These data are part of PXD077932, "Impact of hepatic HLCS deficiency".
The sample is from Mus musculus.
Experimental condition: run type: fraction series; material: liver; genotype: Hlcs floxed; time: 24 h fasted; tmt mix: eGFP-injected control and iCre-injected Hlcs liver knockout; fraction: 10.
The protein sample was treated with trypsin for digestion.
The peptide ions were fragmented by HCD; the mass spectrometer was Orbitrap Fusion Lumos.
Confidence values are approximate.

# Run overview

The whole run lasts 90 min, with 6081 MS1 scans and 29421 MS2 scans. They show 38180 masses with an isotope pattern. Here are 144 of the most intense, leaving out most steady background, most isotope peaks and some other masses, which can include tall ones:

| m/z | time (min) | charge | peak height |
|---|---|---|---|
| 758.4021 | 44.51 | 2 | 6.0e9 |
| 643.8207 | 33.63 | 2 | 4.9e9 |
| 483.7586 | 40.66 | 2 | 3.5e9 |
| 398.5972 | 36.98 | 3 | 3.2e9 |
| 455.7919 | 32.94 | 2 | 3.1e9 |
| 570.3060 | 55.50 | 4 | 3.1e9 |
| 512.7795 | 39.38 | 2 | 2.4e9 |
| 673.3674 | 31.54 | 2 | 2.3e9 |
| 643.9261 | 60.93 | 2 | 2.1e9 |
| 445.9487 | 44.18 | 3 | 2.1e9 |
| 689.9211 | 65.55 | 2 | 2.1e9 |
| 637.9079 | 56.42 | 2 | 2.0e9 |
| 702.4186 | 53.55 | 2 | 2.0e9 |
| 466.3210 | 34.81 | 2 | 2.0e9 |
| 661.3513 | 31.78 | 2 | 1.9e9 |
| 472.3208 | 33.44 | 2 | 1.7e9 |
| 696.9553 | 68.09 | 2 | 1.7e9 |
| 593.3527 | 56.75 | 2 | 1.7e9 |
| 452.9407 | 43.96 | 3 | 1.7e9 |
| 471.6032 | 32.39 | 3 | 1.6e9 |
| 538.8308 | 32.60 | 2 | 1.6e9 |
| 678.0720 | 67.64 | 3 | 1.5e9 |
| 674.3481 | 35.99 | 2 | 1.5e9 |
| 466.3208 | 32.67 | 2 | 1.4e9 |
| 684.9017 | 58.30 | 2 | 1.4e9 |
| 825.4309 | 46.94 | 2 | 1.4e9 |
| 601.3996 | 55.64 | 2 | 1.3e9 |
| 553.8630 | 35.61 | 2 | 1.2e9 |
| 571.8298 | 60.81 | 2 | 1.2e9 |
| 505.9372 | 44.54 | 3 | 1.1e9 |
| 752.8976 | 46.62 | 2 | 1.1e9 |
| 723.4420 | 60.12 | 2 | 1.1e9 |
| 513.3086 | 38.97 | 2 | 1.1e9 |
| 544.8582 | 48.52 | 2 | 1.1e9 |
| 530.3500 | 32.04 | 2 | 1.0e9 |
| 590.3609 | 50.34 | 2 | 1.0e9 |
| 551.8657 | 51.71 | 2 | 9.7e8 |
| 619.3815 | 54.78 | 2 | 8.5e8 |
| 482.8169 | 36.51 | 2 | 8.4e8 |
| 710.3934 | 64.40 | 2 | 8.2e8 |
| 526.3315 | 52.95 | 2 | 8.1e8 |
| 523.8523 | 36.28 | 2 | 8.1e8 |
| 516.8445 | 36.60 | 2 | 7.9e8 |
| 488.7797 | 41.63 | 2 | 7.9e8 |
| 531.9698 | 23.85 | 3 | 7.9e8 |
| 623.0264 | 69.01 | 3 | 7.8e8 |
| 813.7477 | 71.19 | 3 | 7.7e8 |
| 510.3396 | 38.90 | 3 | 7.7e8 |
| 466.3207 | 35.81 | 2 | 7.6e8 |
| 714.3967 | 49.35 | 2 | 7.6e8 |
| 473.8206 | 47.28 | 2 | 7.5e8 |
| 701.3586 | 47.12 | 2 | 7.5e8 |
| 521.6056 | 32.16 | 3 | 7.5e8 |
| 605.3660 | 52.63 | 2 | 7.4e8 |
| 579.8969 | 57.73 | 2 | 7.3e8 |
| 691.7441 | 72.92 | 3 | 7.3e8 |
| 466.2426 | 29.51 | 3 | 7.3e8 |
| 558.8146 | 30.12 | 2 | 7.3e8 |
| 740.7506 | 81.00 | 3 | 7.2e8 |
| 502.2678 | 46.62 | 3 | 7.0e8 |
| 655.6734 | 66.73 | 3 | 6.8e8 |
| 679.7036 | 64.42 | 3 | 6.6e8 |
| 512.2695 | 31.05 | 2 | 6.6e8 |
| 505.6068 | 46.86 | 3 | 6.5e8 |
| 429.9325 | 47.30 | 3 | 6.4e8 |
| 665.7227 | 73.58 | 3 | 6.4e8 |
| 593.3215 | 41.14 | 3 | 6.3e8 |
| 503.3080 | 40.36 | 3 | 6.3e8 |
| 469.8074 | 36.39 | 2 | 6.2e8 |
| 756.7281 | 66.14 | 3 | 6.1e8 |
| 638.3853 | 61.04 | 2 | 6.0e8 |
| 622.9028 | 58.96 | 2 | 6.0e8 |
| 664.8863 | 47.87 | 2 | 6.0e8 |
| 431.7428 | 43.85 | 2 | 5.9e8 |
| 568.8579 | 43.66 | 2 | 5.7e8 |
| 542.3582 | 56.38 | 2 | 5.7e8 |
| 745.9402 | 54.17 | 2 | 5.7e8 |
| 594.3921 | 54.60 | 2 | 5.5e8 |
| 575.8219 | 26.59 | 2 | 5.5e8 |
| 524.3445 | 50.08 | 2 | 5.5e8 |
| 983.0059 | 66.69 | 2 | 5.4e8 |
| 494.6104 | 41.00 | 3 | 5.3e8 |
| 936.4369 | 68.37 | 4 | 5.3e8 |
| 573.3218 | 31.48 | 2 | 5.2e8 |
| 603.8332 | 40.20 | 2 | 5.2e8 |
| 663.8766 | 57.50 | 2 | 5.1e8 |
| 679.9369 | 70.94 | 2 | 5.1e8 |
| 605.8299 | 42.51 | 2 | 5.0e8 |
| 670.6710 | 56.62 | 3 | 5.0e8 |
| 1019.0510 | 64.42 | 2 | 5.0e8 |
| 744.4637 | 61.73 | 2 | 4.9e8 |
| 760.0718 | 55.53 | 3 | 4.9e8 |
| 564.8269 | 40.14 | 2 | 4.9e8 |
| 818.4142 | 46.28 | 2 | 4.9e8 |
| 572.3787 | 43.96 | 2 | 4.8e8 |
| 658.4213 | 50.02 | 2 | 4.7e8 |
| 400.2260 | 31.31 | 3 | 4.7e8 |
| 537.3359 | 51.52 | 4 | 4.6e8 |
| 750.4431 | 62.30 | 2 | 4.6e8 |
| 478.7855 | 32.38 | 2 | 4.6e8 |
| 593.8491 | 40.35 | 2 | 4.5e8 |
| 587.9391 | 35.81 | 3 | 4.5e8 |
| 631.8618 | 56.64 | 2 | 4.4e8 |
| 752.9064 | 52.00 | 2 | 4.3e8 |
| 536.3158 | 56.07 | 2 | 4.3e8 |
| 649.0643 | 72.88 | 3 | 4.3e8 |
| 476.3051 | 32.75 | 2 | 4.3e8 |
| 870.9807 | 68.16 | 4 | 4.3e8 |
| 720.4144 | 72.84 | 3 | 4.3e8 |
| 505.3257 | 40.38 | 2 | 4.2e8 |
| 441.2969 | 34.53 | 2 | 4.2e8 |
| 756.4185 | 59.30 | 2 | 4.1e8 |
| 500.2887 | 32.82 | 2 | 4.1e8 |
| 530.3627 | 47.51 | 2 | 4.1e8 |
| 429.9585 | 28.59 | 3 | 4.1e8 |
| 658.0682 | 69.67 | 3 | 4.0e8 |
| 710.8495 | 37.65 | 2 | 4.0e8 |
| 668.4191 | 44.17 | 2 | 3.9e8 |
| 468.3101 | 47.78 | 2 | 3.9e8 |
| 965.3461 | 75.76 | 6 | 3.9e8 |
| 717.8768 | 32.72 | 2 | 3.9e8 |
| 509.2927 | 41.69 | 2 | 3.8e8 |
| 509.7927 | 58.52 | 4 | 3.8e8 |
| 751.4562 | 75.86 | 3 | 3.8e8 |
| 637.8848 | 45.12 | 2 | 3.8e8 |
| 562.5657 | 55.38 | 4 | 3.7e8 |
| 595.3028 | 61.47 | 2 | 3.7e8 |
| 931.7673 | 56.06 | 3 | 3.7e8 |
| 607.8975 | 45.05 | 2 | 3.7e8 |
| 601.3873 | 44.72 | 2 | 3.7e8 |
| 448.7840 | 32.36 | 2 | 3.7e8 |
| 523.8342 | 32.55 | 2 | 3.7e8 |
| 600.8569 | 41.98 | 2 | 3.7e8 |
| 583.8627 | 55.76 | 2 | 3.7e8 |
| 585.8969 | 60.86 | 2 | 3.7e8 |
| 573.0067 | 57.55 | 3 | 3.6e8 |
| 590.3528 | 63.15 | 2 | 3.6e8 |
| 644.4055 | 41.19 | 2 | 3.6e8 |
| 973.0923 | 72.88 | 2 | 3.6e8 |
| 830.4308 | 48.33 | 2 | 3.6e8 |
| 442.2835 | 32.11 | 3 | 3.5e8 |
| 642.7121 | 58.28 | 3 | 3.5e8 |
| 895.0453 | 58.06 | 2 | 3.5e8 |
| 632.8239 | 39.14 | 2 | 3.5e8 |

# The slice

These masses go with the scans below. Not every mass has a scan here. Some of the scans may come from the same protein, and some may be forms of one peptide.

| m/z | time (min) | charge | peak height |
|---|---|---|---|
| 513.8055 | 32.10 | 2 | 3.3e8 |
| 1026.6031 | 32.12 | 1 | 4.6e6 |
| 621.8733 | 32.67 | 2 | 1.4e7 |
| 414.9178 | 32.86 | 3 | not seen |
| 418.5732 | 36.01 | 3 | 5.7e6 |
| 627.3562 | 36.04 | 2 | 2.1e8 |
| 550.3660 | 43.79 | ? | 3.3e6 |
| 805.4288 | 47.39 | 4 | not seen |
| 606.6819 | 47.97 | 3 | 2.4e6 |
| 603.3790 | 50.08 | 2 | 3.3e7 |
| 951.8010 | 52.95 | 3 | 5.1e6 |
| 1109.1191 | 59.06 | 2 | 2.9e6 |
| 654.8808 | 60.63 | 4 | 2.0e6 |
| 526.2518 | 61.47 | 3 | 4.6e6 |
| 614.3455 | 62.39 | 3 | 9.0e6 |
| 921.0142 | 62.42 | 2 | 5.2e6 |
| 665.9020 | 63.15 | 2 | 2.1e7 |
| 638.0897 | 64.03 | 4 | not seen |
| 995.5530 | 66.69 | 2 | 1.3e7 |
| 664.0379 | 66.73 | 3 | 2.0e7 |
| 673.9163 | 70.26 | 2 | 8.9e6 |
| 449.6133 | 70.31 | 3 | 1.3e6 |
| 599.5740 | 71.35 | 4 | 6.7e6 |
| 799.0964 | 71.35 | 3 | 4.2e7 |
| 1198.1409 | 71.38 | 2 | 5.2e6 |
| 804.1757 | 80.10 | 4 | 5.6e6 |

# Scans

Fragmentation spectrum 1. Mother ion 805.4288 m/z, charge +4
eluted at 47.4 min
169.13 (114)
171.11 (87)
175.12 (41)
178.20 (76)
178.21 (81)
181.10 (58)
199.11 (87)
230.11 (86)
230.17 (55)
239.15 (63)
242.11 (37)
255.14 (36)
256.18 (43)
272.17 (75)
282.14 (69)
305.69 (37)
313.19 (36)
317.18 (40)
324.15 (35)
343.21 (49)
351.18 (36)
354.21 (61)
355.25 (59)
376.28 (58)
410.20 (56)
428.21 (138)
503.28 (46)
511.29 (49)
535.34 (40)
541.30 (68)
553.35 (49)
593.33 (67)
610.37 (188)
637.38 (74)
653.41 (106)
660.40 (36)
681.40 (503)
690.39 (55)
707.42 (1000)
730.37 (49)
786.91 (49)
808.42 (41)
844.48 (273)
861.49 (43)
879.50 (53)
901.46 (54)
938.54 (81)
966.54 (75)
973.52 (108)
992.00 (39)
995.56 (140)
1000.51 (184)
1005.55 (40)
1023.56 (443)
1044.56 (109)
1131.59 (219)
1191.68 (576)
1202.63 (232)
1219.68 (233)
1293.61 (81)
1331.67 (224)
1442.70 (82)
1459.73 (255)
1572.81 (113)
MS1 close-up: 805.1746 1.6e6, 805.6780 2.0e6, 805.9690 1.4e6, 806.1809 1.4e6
Best candidate: unknown

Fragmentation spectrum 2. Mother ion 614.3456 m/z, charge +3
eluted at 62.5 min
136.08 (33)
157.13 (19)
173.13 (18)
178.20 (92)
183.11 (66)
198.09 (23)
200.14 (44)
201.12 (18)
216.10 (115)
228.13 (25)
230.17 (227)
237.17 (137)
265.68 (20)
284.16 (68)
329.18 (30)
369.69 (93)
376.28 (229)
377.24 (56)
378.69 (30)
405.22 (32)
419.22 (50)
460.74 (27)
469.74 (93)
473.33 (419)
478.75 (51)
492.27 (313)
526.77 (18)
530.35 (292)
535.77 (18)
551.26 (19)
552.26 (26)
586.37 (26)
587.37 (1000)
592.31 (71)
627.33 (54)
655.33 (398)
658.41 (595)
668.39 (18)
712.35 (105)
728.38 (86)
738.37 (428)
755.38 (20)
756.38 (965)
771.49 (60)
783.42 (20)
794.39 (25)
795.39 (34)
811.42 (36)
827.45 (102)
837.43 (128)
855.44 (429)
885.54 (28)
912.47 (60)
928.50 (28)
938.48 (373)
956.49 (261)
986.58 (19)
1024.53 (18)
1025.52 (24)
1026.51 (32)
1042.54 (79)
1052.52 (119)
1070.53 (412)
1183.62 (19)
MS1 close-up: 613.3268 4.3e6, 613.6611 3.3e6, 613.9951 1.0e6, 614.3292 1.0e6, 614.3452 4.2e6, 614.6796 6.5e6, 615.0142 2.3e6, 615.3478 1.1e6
Best candidate: (tmt)-FDYTVTNLAGGPK(tmt)
Match confidence: near certain
Interpreted peaks: 587.37 [y4] | 756.38 [b4] | 658.41 [y5] | 855.44 [b5] | 738.37 [b4-H2O] | 473.33 [y2] | 1070.53 [b7] | 655.33 [b3] | 938.48 [b6-H2O] | 492.27 [b2] | 530.35 [y3] | 956.49 [b6] | 376.28 [y1] | 230.17 [whole tag] | 237.17 [y2++] | 837.43 [b5-H2O] | 1052.52 [b7-H2O] | 216.10 [TN internal] | 827.45 [a5] | 728.38 [a4] | 1042.54 [a7] | 183.11 [TV-H2O internal] | 771.49 [y6] | 377.24 [b1] | 627.33 [a3] | 200.14 [NL-CO internal] | 136.08 [imm Y] | 329.18 [TNL internal] | 885.54 [y7] | 928.50 [a6] | 228.13 [NL internal] | 198.09 [TN-H2O internal] | 265.68 [y3++] | 1183.62 [b8] | 986.58 [y8] | 201.12 [TV internal] | 173.13 [TV-CO internal]

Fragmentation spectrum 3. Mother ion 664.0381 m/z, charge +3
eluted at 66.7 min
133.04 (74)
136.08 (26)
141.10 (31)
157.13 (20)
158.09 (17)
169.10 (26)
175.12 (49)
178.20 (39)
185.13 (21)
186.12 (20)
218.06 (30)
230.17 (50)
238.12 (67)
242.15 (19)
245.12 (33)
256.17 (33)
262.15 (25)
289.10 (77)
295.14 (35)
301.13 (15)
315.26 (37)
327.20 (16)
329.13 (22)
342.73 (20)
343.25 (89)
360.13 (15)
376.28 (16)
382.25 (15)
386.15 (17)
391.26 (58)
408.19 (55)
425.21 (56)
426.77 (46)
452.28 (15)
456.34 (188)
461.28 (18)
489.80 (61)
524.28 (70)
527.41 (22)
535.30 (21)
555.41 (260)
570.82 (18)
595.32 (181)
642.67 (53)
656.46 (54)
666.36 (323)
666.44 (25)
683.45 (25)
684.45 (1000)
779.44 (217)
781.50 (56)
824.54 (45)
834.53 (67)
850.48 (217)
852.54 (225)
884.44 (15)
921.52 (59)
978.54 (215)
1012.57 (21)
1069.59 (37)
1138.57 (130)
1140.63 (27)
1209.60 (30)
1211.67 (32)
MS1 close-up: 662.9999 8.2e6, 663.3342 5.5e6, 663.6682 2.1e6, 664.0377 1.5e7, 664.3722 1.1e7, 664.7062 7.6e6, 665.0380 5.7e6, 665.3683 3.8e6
Best candidate: (tmt)-ILVEPAC(cam)GAALAAVYSR
Match confidence: near certain
Interpreted peaks: 684.45 [b4] | 666.36 [y6] | 555.41 [b3] | 852.54 [b6] | 779.44 [y7] | 850.48 [y8] | 978.54 [y10] | 456.34 [b2] | 595.32 [y5] | 1138.57 [y11] | 343.25 [b1] | 289.10 [AC(cam)G internal] | 133.04 [imm C(cam)] | 524.28 [y4] | 834.53 [b6-H2O] | 921.52 [y9] | 425.21 [y3] | 781.50 [b5] | 408.19 [y3-NH3] | 656.46 [a4] | 230.17 [whole tag] | 175.12 [y1] | 824.54 [a6] | 315.26 [a1] | 1069.59 [b8] | 245.12 [y2-NH3] | 256.17 [AAL internal] | 1211.67 [b10] | 141.10 [PA-CO internal] | 1209.60 [y12] | 218.06 [C(cam)G internal] | 1140.63 [b9] | 169.10 [PA internal] | 136.08 [imm Y] | 262.15 [y2] | 666.44 [b4-H2O] | 527.41 [a3] | 329.13 [PAC(cam) internal] | 1012.57 [b7] | 185.13 [AL internal] | 157.13 [AL-CO internal] | 242.15 [AAV internal] | 386.15 [PAC(cam)G internal] | 158.09 [y1-NH3] | 327.20 [AALA internal] | 360.13 [AC(cam)GA internal]

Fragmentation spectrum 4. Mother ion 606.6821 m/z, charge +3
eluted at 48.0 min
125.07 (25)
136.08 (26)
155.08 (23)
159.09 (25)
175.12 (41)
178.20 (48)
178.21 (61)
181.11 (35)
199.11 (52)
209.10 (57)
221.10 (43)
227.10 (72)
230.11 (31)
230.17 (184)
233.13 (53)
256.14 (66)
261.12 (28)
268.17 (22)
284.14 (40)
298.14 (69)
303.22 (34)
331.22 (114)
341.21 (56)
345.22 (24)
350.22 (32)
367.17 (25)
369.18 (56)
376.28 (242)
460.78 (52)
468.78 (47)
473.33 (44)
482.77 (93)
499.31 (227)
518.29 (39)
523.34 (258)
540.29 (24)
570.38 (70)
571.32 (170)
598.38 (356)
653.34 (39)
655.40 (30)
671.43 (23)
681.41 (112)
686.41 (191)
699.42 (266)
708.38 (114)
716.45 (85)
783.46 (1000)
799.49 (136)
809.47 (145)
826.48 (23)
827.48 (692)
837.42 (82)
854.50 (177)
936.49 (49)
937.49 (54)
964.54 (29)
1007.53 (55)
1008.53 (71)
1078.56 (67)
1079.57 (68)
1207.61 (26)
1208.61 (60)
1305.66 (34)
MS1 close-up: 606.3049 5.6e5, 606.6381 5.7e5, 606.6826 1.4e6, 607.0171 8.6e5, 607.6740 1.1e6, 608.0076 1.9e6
Best candidate: (tmt)-TPAVTQHAPYFK(tmt)
Match confidence: near certain
Interpreted peaks: 783.46 [y4] | 827.48 [b6] | 598.38 [b4] | 699.42 [b5] | 523.34 [y2] | 376.28 [y1] | 499.31 [b3] | 686.41 [y3] | 230.17 [whole tag] | 854.50 [y5] | 809.47 [b6-H2O] | 799.49 [a6] | 331.22 [b1] | 681.41 [b5-H2O] | 482.77 [b7++] | 570.38 [a4] | 209.10 [HA internal] | 233.13 [PY-CO internal] | 518.29 [b8++] | 181.11 [HA-CO internal] | 303.22 [a1] | 230.11 [TQ internal] | 964.54 [b7] | 261.12 [PY internal] | 136.08 [imm Y] | 367.17 [TQH internal] | 671.43 [a5] | 268.17 [PAV internal]

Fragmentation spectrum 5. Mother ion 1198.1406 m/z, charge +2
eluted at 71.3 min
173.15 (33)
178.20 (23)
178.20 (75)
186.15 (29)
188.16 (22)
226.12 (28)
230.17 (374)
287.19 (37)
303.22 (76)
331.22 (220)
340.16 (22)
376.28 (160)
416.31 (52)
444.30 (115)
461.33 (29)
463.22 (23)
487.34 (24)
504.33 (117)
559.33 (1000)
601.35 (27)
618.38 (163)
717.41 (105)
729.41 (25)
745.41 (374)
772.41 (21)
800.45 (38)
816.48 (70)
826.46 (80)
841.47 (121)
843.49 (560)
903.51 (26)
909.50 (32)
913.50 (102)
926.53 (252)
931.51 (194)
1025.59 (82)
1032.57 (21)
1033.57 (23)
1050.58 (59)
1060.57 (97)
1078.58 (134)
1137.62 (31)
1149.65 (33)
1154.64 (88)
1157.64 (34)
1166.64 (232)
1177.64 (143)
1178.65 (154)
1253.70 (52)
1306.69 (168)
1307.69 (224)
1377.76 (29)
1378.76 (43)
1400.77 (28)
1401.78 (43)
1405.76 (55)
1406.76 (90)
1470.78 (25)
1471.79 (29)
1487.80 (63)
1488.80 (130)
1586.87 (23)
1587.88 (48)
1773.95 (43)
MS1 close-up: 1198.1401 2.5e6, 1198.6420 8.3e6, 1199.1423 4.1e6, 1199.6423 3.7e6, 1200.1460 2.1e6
Best candidate: (tmt)-TIDWVSFVEVM(ox)PQNQK(tmt)
Match confidence: near certain
Interpreted peaks: 559.33 [b3] | 843.49 [y5] | 230.17 [whole tag] | 745.41 [b4] | 926.53 [y6-CH4SO] | 1307.69 [b9 isotope] | 331.22 [b1] | 931.51 [b6] | 1306.69 [b9] | 618.38 [y3] | 376.28 [y1] | 1178.65 [b8 isotope] | 1177.64 [b8] | 1078.58 [b7] | 504.33 [y2] | 444.30 [b2] | 717.41 [a4] | 913.50 [b6-H2O] | 1060.57 [b7-H2O] | 1406.76 [b10 isotope] | 1154.64 [y8-CH4SO] | 1025.59 [y7-CH4SO] | 826.46 [b5-H2O] | 303.22 [a1] | 1487.80 [y11-CH4SO] | 1050.58 [a7] | 1405.76 [b10] | 1253.70 [y9-CH4SO] | 416.31 [a2] | 1378.76 [a10 isotope] | 1401.78 [y10-CH4SO isotope] | 1149.65 [a8] | 1377.76 [a10] | 1400.77 [y10-CH4SO] | 226.12 [PQ internal] | 601.35 [y3-NH3] | 903.51 [a6] | 729.41 [y4-NH3] | 463.22 [SFVE internal] | 1586.87 [y12-CH4SO] | 340.16 [PQN internal]

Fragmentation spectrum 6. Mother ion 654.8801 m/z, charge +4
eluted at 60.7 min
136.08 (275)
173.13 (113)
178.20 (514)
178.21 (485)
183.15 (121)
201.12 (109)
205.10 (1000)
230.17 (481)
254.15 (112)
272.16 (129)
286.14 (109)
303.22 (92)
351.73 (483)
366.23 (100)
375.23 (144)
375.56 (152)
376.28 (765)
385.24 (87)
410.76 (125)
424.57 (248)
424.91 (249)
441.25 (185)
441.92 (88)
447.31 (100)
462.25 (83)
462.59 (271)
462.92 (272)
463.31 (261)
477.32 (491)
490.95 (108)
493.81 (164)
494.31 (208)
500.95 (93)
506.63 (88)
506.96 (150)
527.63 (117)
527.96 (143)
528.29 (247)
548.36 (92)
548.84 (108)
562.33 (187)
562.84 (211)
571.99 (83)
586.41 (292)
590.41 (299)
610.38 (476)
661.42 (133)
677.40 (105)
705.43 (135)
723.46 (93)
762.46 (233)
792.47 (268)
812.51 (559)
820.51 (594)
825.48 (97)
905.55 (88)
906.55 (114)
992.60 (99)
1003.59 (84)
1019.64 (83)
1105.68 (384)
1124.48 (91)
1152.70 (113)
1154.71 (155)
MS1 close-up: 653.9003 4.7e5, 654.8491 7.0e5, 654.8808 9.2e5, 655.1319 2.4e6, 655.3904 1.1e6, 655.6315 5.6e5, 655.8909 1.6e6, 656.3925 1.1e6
Best candidate: (tmt)-K(tmt)N(deam)GGLGHM(ox)NITLLSDITK(tmt)
Match confidence: near certain
Interpreted peaks: 376.28 [y1] | 477.32 [y2] | 351.73 [b2++] | 230.17 [whole tag] | 590.41 [y3] | 792.47 [y5] | 562.84 [b7++ isotope] | 562.33 [b7++] | 493.81 [b6++] | 375.56 [b7+++ isotope] | 375.23 [b7+++] | 705.43 [y4] | 905.55 [y6] | 462.25 [b9+++]

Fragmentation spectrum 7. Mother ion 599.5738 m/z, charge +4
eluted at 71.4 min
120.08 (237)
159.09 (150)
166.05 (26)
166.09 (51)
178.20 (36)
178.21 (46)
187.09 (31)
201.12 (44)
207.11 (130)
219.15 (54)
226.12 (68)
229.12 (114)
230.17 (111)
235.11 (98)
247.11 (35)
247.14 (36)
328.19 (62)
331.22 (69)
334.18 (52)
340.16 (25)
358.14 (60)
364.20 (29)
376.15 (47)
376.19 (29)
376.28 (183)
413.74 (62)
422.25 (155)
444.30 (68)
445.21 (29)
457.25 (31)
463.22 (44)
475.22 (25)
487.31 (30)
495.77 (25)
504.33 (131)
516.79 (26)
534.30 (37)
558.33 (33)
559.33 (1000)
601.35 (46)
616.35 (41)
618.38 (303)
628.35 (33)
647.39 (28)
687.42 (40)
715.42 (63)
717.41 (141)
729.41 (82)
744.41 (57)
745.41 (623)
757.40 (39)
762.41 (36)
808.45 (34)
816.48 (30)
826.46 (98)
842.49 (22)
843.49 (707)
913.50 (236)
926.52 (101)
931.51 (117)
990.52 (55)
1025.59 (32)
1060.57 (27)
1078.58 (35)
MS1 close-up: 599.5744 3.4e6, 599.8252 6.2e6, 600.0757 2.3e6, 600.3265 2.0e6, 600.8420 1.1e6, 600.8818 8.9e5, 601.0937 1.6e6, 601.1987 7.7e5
Same neutral mass as scan 5, in a different charge state and at about the same time. Recurring here: that scan's b3, b4, b6, b7, y1, y2, y3 and y5.
Best candidate: (tmt)-TIDWVSFVEVM(ox)PQNQK(tmt)
Match confidence: near certain
Interpreted peaks: 559.33 [b3] | 843.49 [y5] | 745.41 [b4] | 618.38 [y3] | 120.08 [imm F] | 913.50 [b6-H2O] | 376.28 [y1] | 422.25 [y5++] | 159.09 [imm W] | 717.41 [a4] | 504.33 [y2] | 207.11 [SF-CO internal] | 931.51 [b6] | 229.12 [ID internal] | 230.17 [whole tag] | 926.52 [y6-CH4SO] | 826.46 [b5-H2O] | 235.11 [SF internal] | 729.41 [y4-NH3] | 331.22 [b1] | 226.12 [PQ internal] | 444.30 [b2] | 328.19 [VEV internal] | 413.74 [y5-NH3++] | 358.14 [EVM(ox)-H2O internal] | 990.52 [y6] | 219.15 [FV-CO internal] | 334.18 [VSF internal] | 376.15 [EVM(ox) internal] | 601.35 [y3-NH3] | 201.12 [ID-CO internal] | 463.22 [SFVE internal] | 247.14 [FV internal] | 1078.58 [b7] | 247.11 [VM(ox) internal] | 1025.59 [y7-CH4SO] | 487.31 [y2-NH3] | 376.19 [FVE internal] | 1060.57 [b7-H2O] | 495.77 [y6++] | 340.16 [PQN internal] | 475.22 [VEVM(ox) internal]

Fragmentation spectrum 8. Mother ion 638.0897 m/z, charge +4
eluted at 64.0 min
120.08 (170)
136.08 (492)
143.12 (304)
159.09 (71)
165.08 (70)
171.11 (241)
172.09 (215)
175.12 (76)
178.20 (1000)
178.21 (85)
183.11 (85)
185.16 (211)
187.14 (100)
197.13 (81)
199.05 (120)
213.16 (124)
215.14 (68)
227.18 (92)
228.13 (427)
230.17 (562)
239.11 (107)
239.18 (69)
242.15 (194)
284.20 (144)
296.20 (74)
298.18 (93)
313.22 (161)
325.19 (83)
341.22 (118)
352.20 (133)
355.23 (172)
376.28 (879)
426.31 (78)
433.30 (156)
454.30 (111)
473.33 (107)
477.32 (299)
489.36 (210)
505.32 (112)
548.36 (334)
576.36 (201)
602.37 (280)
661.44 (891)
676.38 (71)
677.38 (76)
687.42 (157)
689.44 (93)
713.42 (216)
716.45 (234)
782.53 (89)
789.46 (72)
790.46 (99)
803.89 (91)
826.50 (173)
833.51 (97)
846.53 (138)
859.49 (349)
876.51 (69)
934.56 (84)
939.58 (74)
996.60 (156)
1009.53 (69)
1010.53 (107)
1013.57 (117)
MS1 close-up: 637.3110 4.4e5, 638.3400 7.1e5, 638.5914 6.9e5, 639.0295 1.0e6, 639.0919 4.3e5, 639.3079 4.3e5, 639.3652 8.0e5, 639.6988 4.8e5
Best candidate: unknown

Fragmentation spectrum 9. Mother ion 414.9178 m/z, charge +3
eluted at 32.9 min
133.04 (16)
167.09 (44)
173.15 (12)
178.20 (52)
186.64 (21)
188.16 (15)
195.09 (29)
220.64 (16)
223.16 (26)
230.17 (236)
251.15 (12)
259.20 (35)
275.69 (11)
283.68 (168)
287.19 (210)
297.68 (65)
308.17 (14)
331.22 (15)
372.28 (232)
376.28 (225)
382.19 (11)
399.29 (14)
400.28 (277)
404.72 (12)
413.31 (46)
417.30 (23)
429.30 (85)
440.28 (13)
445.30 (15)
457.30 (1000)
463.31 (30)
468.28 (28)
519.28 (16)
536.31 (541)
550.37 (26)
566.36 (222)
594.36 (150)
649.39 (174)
Best candidate: (tmt)-GIGHLC(cam)K(tmt)
Match confidence: near certain
Interpreted peaks: 457.30 [b3] | 536.31 [y2] | 400.28 [b2] | 230.17 [whole tag] | 372.28 [a2] | 376.28 [y1] | 566.36 [a4] | 287.19 [b1] | 649.39 [y3] | 594.36 [b4] | 429.30 [a3] | 297.68 [b4++] | 167.09 [GH-CO internal] | 259.20 [a1] | 195.09 [GH internal] | 223.16 [HL-CO internal] | 133.04 [imm C(cam)] | 519.28 [y2-NH3] | 308.17 [IGH internal] | 251.15 [HL internal]

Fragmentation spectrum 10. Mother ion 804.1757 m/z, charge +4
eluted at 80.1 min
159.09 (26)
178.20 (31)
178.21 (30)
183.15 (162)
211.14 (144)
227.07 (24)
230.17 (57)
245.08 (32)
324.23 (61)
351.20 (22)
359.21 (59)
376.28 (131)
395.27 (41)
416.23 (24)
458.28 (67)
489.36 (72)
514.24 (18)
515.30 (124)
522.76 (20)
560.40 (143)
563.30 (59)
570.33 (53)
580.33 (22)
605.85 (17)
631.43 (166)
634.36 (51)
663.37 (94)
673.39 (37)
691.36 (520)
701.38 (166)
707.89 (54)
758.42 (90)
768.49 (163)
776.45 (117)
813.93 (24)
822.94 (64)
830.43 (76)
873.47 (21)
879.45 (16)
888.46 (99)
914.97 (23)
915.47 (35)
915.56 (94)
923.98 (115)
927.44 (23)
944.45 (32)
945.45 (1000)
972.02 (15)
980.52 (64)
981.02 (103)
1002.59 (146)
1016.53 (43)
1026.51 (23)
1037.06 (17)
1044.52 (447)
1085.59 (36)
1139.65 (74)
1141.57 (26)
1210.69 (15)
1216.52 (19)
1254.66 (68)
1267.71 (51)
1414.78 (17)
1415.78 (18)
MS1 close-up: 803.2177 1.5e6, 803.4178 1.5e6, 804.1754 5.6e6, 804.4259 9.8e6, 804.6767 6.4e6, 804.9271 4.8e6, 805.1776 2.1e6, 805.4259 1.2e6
Best candidate: (tmt)-EVGWEDVPIIAMETFGAHSFHAAIK(tmt)
Match confidence: near certain
Interpreted peaks: 945.45 [b6] | 1044.52 [b7] | 631.43 [y4] | 701.38 [b4] | 768.49 [y5] | 183.15 [PI-CO internal] | 1002.59 [y7] | 211.14 [PI internal] | 560.40 [y3] | 376.28 [y1] | 515.30 [b3] | 923.98 [y15++] | 981.02 [y16++ isotope] | 888.46 [y14++] | 915.56 [y6] | 758.42 [y12++] | 830.43 [b5] | 1139.65 [y8] | 489.36 [y2] | 1254.66 [b9] | 458.28 [b2] | 980.52 [y16++] | 822.94 [y13++] | 324.23 [PII internal] | 359.21 [b1] | 230.17 [whole tag] | 707.89 [y11++] | 570.33 [y8++] | 1267.71 [y10] | 634.36 [y10++] | 1016.53 [a7] | 395.27 [PIIA internal] | 673.39 [a4] | 1085.59 [y18++] | 915.47 [y15-H2O++ isotope] | 245.08 [ED internal] | 159.09 [imm W] | 1141.57 [b8] | 227.07 [ED-H2O internal] | 813.93 [y13-H2O++] | 1026.51 [b7-H2O] | 927.44 [b6-H2O] | 914.97 [y15-H2O++] | 1415.78 [y11 isotope] | 1414.78 [y11] | 605.85 [y9++] | 1037.06 [y17++] | 879.45 [y14-H2O++] | 1210.69 [y9]

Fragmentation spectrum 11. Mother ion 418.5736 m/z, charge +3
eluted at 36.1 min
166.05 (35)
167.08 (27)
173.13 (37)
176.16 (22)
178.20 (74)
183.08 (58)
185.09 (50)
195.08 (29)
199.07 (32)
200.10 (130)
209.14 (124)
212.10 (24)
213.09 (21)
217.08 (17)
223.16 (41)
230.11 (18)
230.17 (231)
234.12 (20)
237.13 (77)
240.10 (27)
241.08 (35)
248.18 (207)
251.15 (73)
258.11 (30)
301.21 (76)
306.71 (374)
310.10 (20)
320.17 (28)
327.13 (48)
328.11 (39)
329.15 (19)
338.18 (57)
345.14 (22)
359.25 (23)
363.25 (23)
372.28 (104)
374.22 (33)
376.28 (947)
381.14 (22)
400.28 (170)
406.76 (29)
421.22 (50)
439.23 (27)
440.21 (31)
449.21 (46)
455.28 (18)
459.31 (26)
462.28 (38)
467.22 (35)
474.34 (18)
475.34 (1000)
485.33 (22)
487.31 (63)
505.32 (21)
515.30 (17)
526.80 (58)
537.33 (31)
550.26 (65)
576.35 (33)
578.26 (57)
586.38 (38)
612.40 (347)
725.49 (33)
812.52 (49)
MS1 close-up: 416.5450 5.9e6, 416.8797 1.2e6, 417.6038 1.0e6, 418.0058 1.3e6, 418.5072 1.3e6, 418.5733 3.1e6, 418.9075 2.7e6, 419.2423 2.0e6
Best candidate: (ac)-AAQESLHVK(tmt)
Match confidence: near certain
Interpreted peaks: 475.34 [y2] | 376.28 [y1] | 306.71 [y3++] | 612.40 [y3] | 230.17 [whole tag] | 200.10 [AQ internal] | 209.14 [HV-CO internal] | 237.13 [HV internal] | 251.15 [LH internal] | 526.80 [y7-NH3++] | 338.18 [SLH internal] | 185.09 [b2] | 812.52 [y5] | 327.13 [QES-H2O internal] | 223.16 [LH-CO internal] | 462.28 [y6-H2O++] | 467.22 [ESLH internal] | 725.49 [y4] | 199.07 [ES-H2O internal] | 258.11 [QE internal] | 406.76 [y5++] | 320.17 [SLH-H2O internal] | 167.08 [b2-H2O] | 240.10 [QE-H2O internal] | 359.25 [y1-NH3] | 363.25 [y4++] | 345.14 [QES internal] | 329.15 [AQE internal] | 230.11 [QE-CO internal] | 217.08 [ES internal]

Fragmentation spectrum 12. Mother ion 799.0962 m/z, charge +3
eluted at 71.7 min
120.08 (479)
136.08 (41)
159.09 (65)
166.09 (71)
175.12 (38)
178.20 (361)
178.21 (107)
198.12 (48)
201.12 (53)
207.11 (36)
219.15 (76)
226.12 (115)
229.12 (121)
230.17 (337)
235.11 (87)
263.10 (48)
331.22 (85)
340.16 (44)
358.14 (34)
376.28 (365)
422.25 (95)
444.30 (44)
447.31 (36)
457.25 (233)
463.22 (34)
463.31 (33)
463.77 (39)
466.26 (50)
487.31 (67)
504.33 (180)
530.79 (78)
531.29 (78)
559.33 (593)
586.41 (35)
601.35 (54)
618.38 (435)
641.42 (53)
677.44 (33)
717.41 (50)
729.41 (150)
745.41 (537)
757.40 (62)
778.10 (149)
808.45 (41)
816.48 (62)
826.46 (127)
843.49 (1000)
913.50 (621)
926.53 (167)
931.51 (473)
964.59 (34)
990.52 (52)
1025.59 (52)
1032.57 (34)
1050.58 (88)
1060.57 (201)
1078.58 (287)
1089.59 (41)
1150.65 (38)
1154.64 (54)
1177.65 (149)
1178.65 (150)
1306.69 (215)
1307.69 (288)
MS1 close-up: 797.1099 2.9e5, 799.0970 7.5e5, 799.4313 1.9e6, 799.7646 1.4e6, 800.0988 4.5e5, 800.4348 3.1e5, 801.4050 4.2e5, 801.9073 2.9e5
The same neutral mass as scan 5, in a different charge state and at about the same time. The peaks in common include that scan's b6, b7, b8, b9, y1, y2, y3 and y5.
Best candidate: (tmt)-TIDWVSFVEVM(ox)PQNQK(tmt)
Match confidence: near certain
Interpreted peaks: 843.49 [y5] | 913.50 [b6-H2O] | 559.33 [b3] | 745.41 [b4] | 120.08 [imm F] | 931.51 [b6] | 618.38 [y3] | 376.28 [y1] | 230.17 [whole tag] | 1307.69 [b9 isotope] | 1078.58 [b7] | 1306.69 [b9] | 1060.57 [b7-H2O] | 504.33 [y2] | 926.53 [y6-CH4SO] | 1178.65 [b8 isotope] | 729.41 [y4-NH3] | 1177.65 [b8] | 826.46 [b5-H2O] | 229.12 [ID internal] | 226.12 [PQ internal] | 422.25 [y5++] | 1050.58 [a7] | 235.11 [SF internal] | 331.22 [b1] | 487.31 [y2-NH3] | 159.09 [imm W] | 601.35 [y3-NH3] | 1154.64 [y8-CH4SO] | 201.12 [ID-CO internal] | 990.52 [y6] | 1025.59 [y7-CH4SO] | 717.41 [a4] | 198.12 [PQ-CO internal] | 444.30 [b2] | 340.16 [PQN internal] | 1089.59 [y7] | 207.11 [SF-CO internal] | 463.22 [SFVE internal]

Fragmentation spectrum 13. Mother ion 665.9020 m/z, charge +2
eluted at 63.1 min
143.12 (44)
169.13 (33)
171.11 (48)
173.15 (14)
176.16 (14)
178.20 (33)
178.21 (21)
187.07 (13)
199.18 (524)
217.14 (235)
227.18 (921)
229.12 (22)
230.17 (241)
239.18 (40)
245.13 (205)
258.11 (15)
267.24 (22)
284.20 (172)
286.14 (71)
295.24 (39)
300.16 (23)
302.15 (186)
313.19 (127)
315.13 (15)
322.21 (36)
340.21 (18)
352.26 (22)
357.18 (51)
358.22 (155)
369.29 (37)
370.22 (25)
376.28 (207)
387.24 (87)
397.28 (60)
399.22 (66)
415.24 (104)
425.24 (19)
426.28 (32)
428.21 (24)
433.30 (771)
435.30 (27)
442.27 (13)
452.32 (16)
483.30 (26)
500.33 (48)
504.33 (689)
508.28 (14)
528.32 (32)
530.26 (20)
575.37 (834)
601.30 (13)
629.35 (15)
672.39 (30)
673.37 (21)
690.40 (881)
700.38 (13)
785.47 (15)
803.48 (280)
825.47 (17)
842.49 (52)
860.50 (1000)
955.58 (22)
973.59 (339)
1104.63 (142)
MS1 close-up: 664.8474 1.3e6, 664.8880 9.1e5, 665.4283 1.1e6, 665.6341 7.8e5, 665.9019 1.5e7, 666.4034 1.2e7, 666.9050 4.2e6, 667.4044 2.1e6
Best candidate: ILMLGLDAAGK(tmt)
Match confidence: near certain
Interpreted peaks: 860.50 [y7] | 227.18 [b2] | 690.40 [y5] | 575.37 [y4] | 433.30 [y2] | 504.33 [y3] | 199.18 [a2] | 973.59 [y8] | 803.48 [y6] | 230.17 [whole tag] | 217.14 [LM-CO internal] | 376.28 [y1] | 245.13 [LM internal] | 302.15 [MLG internal] | 284.20 [LGL internal] | 358.22 [b3] | 1104.63 [y9] | 415.24 [LMLG internal] | 286.14 [GLD internal] | 399.22 [LGLD internal] | 842.49 [y7-H2O] | 357.18 [GLDA internal] | 171.11 [LG internal] | 500.33 [a5] | 143.12 [LG-CO internal] | 528.32 [b5] | 672.39 [y5-H2O] | 300.16 [LDA internal] | 955.58 [y8-H2O] | 229.12 [LD internal] | 673.37 [y5-NH3] | 340.21 [b3-H2O] | 315.13 [DAAG internal] | 785.47 [y6-H2O] | 258.11 [DAA internal] | 187.07 [DA internal]

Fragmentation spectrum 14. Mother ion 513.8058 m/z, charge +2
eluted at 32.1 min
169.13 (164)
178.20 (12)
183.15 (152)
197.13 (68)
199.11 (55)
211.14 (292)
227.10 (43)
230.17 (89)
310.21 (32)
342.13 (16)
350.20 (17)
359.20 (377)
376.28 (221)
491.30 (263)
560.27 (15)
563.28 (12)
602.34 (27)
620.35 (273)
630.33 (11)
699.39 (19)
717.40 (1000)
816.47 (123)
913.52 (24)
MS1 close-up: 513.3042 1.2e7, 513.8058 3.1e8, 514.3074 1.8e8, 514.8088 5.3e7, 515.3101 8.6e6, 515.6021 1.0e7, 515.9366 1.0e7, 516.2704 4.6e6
Best candidate: IPVPEDK(tmt)
Match confidence: near certain
Interpreted peaks: 717.40 [y4] | 359.20 [y4++] | 211.14 [b2] | 620.35 [y3] | 491.30 [y2] | 376.28 [y1] | 169.13 [PV-CO internal] | 183.15 [a2] | 816.47 [y5] | 230.17 [whole tag] | 197.13 [PV internal] | 199.11 [PE-CO internal] | 227.10 [PE internal] | 310.21 [b3] | 602.34 [y3-H2O] | 913.52 [y6] | 699.39 [y4-H2O] | 350.20 [y4-H2O++] | 342.13 [PED internal]

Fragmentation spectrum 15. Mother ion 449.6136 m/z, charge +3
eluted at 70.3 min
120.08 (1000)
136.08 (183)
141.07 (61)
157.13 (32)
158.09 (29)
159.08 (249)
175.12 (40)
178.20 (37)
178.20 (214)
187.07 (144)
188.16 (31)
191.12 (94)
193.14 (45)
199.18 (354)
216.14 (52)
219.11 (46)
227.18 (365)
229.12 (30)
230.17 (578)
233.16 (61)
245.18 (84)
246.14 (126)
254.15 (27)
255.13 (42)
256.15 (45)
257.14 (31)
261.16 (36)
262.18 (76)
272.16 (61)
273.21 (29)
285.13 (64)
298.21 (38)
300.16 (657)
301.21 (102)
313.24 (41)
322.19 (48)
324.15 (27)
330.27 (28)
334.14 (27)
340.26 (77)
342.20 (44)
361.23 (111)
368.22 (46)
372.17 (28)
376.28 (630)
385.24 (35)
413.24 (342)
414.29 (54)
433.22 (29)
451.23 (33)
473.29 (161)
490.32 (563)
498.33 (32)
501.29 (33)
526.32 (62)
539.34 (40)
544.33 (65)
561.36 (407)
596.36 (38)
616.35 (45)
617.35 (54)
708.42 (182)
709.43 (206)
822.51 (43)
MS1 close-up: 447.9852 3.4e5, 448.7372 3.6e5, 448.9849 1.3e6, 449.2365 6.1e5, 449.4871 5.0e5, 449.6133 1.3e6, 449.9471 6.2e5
Best candidate: DAIILIFANK(tmt)
Match confidence: near certain
Interpreted peaks: 120.08 [imm F] | 300.16 [b3] | 376.28 [y1] | 230.17 [whole tag] | 490.32 [y2] | 561.36 [y3] | 227.18 [II internal] | 199.18 [II-CO internal] | 413.24 [b4] | 159.08 [a2] | 708.42 [y4] | 473.29 [y2-NH3] | 187.07 [b2] | 191.12 [FA-CO internal] | 340.26 [IIL internal] | 544.33 [y3-NH3] | 526.32 [b5] | 272.16 [a3] | 233.16 [IF-CO internal] | 219.11 [FA internal] | 298.21 [AII internal] | 261.16 [IF internal] | 385.24 [a4] | 498.33 [a5]

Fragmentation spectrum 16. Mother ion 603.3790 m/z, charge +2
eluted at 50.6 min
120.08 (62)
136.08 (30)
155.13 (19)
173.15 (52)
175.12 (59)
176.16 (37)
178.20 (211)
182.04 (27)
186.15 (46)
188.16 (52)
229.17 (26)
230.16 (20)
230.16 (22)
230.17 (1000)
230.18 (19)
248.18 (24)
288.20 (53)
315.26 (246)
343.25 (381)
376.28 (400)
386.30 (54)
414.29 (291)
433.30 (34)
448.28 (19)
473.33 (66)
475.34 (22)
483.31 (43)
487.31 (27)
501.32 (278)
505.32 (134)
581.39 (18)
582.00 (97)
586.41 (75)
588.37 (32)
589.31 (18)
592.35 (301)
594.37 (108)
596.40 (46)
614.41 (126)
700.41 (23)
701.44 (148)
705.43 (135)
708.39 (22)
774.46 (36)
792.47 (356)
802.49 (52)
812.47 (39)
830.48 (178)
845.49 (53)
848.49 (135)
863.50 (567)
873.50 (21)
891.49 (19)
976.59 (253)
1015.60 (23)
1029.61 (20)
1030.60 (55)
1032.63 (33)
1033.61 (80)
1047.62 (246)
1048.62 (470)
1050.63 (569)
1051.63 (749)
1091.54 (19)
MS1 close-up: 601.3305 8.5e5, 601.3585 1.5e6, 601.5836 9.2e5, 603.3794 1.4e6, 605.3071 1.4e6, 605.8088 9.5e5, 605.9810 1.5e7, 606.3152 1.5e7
Best candidate: (tmt)-LASLSEK(tmt)
Match confidence: near certain
Interpreted peaks: 230.17 [whole tag] | 863.50 [y6] | 376.28 [y1] | 343.25 [b1] | 792.47 [y5] | 592.35 [y3] | 414.29 [b2] | 501.32 [b3] | 315.26 [a1] | 830.48 [b6] | 701.44 [b5] | 705.43 [y4] | 505.32 [y2] | 614.41 [b4] | 594.37 [precursor-H2O++] | 586.41 [a4] | 473.33 [a3] | 386.30 [a2] | 845.49 [y6-H2O] | 802.49 [a6] | 596.40 [b4-H2O] | 483.31 [b3-H2O] | 812.47 [b6-H2O] | 774.46 [y5-H2O] | 487.31 [y2-H2O]

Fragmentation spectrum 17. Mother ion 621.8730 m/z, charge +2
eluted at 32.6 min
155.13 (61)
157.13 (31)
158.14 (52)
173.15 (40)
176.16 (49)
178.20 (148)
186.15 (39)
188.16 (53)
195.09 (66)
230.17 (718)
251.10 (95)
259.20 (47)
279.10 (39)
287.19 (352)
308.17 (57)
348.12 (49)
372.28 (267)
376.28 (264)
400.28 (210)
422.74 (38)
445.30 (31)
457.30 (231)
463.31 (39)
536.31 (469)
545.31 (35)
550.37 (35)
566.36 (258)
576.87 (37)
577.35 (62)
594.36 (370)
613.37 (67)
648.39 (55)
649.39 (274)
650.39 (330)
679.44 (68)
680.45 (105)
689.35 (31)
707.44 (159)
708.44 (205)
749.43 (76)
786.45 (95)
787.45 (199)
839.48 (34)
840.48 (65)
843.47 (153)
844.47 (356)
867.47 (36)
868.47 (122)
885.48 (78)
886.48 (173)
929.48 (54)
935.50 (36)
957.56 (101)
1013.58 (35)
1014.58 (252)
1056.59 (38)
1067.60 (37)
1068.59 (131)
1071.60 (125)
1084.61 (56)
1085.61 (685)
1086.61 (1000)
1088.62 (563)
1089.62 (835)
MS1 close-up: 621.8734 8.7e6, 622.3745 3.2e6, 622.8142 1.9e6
The same neutral mass as scan 9, at another charge and at about the same time. Recurring here: scan 9's b1, b2, b3, b4, y1, y2 and y3.
Best candidate: (tmt)-GIGHLC(cam)K(tmt)
Match confidence: near certain
Interpreted peaks: 230.17 [whole tag] | 536.31 [y2] | 594.36 [b4] | 287.19 [b1] | 649.39 [y3] | 372.28 [a2] | 376.28 [y1] | 566.36 [a4] | 457.30 [b3] | 400.28 [b2] | 707.44 [b5] | 843.47 [y5] | 786.45 [y4] | 679.44 [a5] | 308.17 [IGH internal] | 259.20 [a1] | 867.47 [b6] | 839.48 [a6]

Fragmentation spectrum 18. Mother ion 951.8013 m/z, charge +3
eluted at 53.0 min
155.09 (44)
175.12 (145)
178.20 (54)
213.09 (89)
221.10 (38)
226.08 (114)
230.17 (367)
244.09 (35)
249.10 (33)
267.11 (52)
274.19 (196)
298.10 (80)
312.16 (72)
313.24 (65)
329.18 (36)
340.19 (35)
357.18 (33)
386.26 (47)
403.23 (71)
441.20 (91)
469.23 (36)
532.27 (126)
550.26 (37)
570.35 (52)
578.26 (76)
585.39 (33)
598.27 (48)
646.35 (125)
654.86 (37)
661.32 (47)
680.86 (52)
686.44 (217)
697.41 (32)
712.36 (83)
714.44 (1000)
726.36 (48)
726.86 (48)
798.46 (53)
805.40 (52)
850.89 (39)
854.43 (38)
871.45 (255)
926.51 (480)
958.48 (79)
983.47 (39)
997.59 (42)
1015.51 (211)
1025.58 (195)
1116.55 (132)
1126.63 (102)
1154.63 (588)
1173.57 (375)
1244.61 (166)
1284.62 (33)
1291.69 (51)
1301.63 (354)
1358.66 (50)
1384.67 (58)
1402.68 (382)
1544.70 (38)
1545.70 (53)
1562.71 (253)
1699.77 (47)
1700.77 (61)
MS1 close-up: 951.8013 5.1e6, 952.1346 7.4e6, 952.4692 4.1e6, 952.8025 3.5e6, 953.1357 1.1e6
Best candidate: (ac)-SNLK(tmt)PDVEHC(cam)TGAGTGSPLEEEVR
Match confidence: near certain
Interpreted peaks: 714.44 [b4] | 1154.63 [b8] | 926.51 [b6] | 1402.68 [y14] | 1173.57 [y11] | 230.17 [whole tag] | 1301.63 [y13] | 871.45 [y7] | 1562.71 [y15] | 686.44 [a4] | 1015.51 [y9] | 274.19 [y2] | 1025.58 [b7] | 1244.61 [y12] | 175.12 [y1] | 1116.55 [y10] | 532.27 [y4] | 646.35 [b9++] | 226.08 [b2-H2O] | 1126.63 [a8] | 441.20 [PDVE internal] | 213.09 [PD internal] | 298.10 [HC(cam) internal] | 958.48 [y8] | 578.26 [PDVEH internal] | 312.16 [PDV internal] | 403.23 [y3] | 1700.77 [y16 isotope] | 1384.67 [y14-H2O] | 1545.70 [y15-NH3] | 570.35 [K(tmt)PD internal] | 805.40 [b12++] | 267.11 [EH internal] | 1291.69 [b9] | 598.27 [PLEEE internal] | 726.86 [b10++ isotope] | 726.36 [b10++] | 661.32 [y5] | 1699.77 [y16] | 997.59 [a7] | 983.47 [b17-NH3++] | 854.43 [y7-NH3] | 1544.70 [y15-H2O] | 550.26 [y10-NH3++] | 469.23 [PLEE internal] | 329.18 [a3] | 244.09 [b2] | 340.19 [PLE internal] | 249.10 [EH-H2O internal] | 585.39 [NLK(tmt) internal] | 357.18 [b3] | 697.41 [b4-NH3]

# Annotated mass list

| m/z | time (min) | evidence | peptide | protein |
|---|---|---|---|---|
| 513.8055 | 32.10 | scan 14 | IPVPEDK(tmt) | Atp5pd |
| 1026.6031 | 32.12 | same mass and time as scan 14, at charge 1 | IPVPEDK(tmt) | Atp5pd |
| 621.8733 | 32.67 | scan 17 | (tmt)-GIGHLC(cam)K(tmt) | Sds |
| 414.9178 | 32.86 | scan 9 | (tmt)-GIGHLC(cam)K(tmt) | Sds |
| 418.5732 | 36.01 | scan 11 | (ac)-AAQESLHVK(tmt) | Sds |
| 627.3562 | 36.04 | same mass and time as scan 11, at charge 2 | (ac)-AAQESLHVK(tmt) | Sds |
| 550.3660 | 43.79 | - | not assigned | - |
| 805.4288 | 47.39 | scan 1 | not assigned | - |
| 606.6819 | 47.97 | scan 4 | (tmt)-TPAVTQHAPYFK(tmt) | Prdx3 |
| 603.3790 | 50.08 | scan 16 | (tmt)-LASLSEK(tmt) | Atp5pd |
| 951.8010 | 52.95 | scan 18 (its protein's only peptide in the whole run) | (ac)-SNLK(tmt)PDVEHC(cam)TGAGTGSPLEEEVR | Rbpms2 (rests on one peptide) |
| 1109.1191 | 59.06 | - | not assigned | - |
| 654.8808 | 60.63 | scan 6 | (tmt)-K(tmt)N(deam)GGLGHM(ox)NITLLSDITK(tmt) | Prdx3 |
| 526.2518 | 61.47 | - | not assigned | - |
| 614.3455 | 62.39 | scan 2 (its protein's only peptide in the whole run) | (tmt)-FDYTVTNLAGGPK(tmt) | Acp6 (rests on one peptide) |
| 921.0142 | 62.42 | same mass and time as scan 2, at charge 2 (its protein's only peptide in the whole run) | (tmt)-FDYTVTNLAGGPK(tmt) | Acp6 (rests on one peptide) |
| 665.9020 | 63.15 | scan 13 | ILMLGLDAAGK(tmt) | Arf6 |
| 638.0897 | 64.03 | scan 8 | not assigned | - |
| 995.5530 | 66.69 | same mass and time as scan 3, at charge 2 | (tmt)-ILVEPAC(cam)GAALAAVYSR | Sds |
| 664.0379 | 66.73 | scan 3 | (tmt)-ILVEPAC(cam)GAALAAVYSR | Sds |
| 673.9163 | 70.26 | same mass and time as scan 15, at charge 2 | DAIILIFANK(tmt) | Arf6 (or a close relative) |
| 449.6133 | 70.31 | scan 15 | DAIILIFANK(tmt) | Arf6 (or a close relative) |
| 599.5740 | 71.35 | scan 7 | (tmt)-TIDWVSFVEVM(ox)PQNQK(tmt) | Atp5pd |
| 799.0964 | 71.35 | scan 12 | (tmt)-TIDWVSFVEVM(ox)PQNQK(tmt) | Atp5pd |
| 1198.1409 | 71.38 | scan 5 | (tmt)-TIDWVSFVEVM(ox)PQNQK(tmt) | Atp5pd |
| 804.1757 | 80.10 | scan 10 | (tmt)-EVGWEDVPIIAMETFGAHSFHAAIK(tmt) | Sds |

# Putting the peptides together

- Scans 3, 9, 10, 11 and 17: 4 peptides of L-serine dehydratase/L-threonine deaminase (Sds, Q8VBT2). These scans cover residues 2-10, 44-50, 182-206 and 264-280 of its 327 residues.
- Scans 4 and 6: 2 peptides of Thioredoxin-dependent peroxide reductase, mitochondrial (Prdx3, P20108). These scans cover residues 63-74 and 150-167 of its 257 residues.
- Scans 5, 7, 12, 14 and 16: 3 peptides of ATP synthase peripheral stalk subunit d, mitochondrial (Atp5pd, Q9DCX2). These scans cover residues 10-25, 42-48 and 79-85 of its 161 residues.
- Scans 13 and 15: 2 peptides of ADP-ribosylation factor 6 (Arf6, P62331). These scans cover residues 16-26 and 114-123 of its 175 residues. 1 of the peptides could also come from a close relative.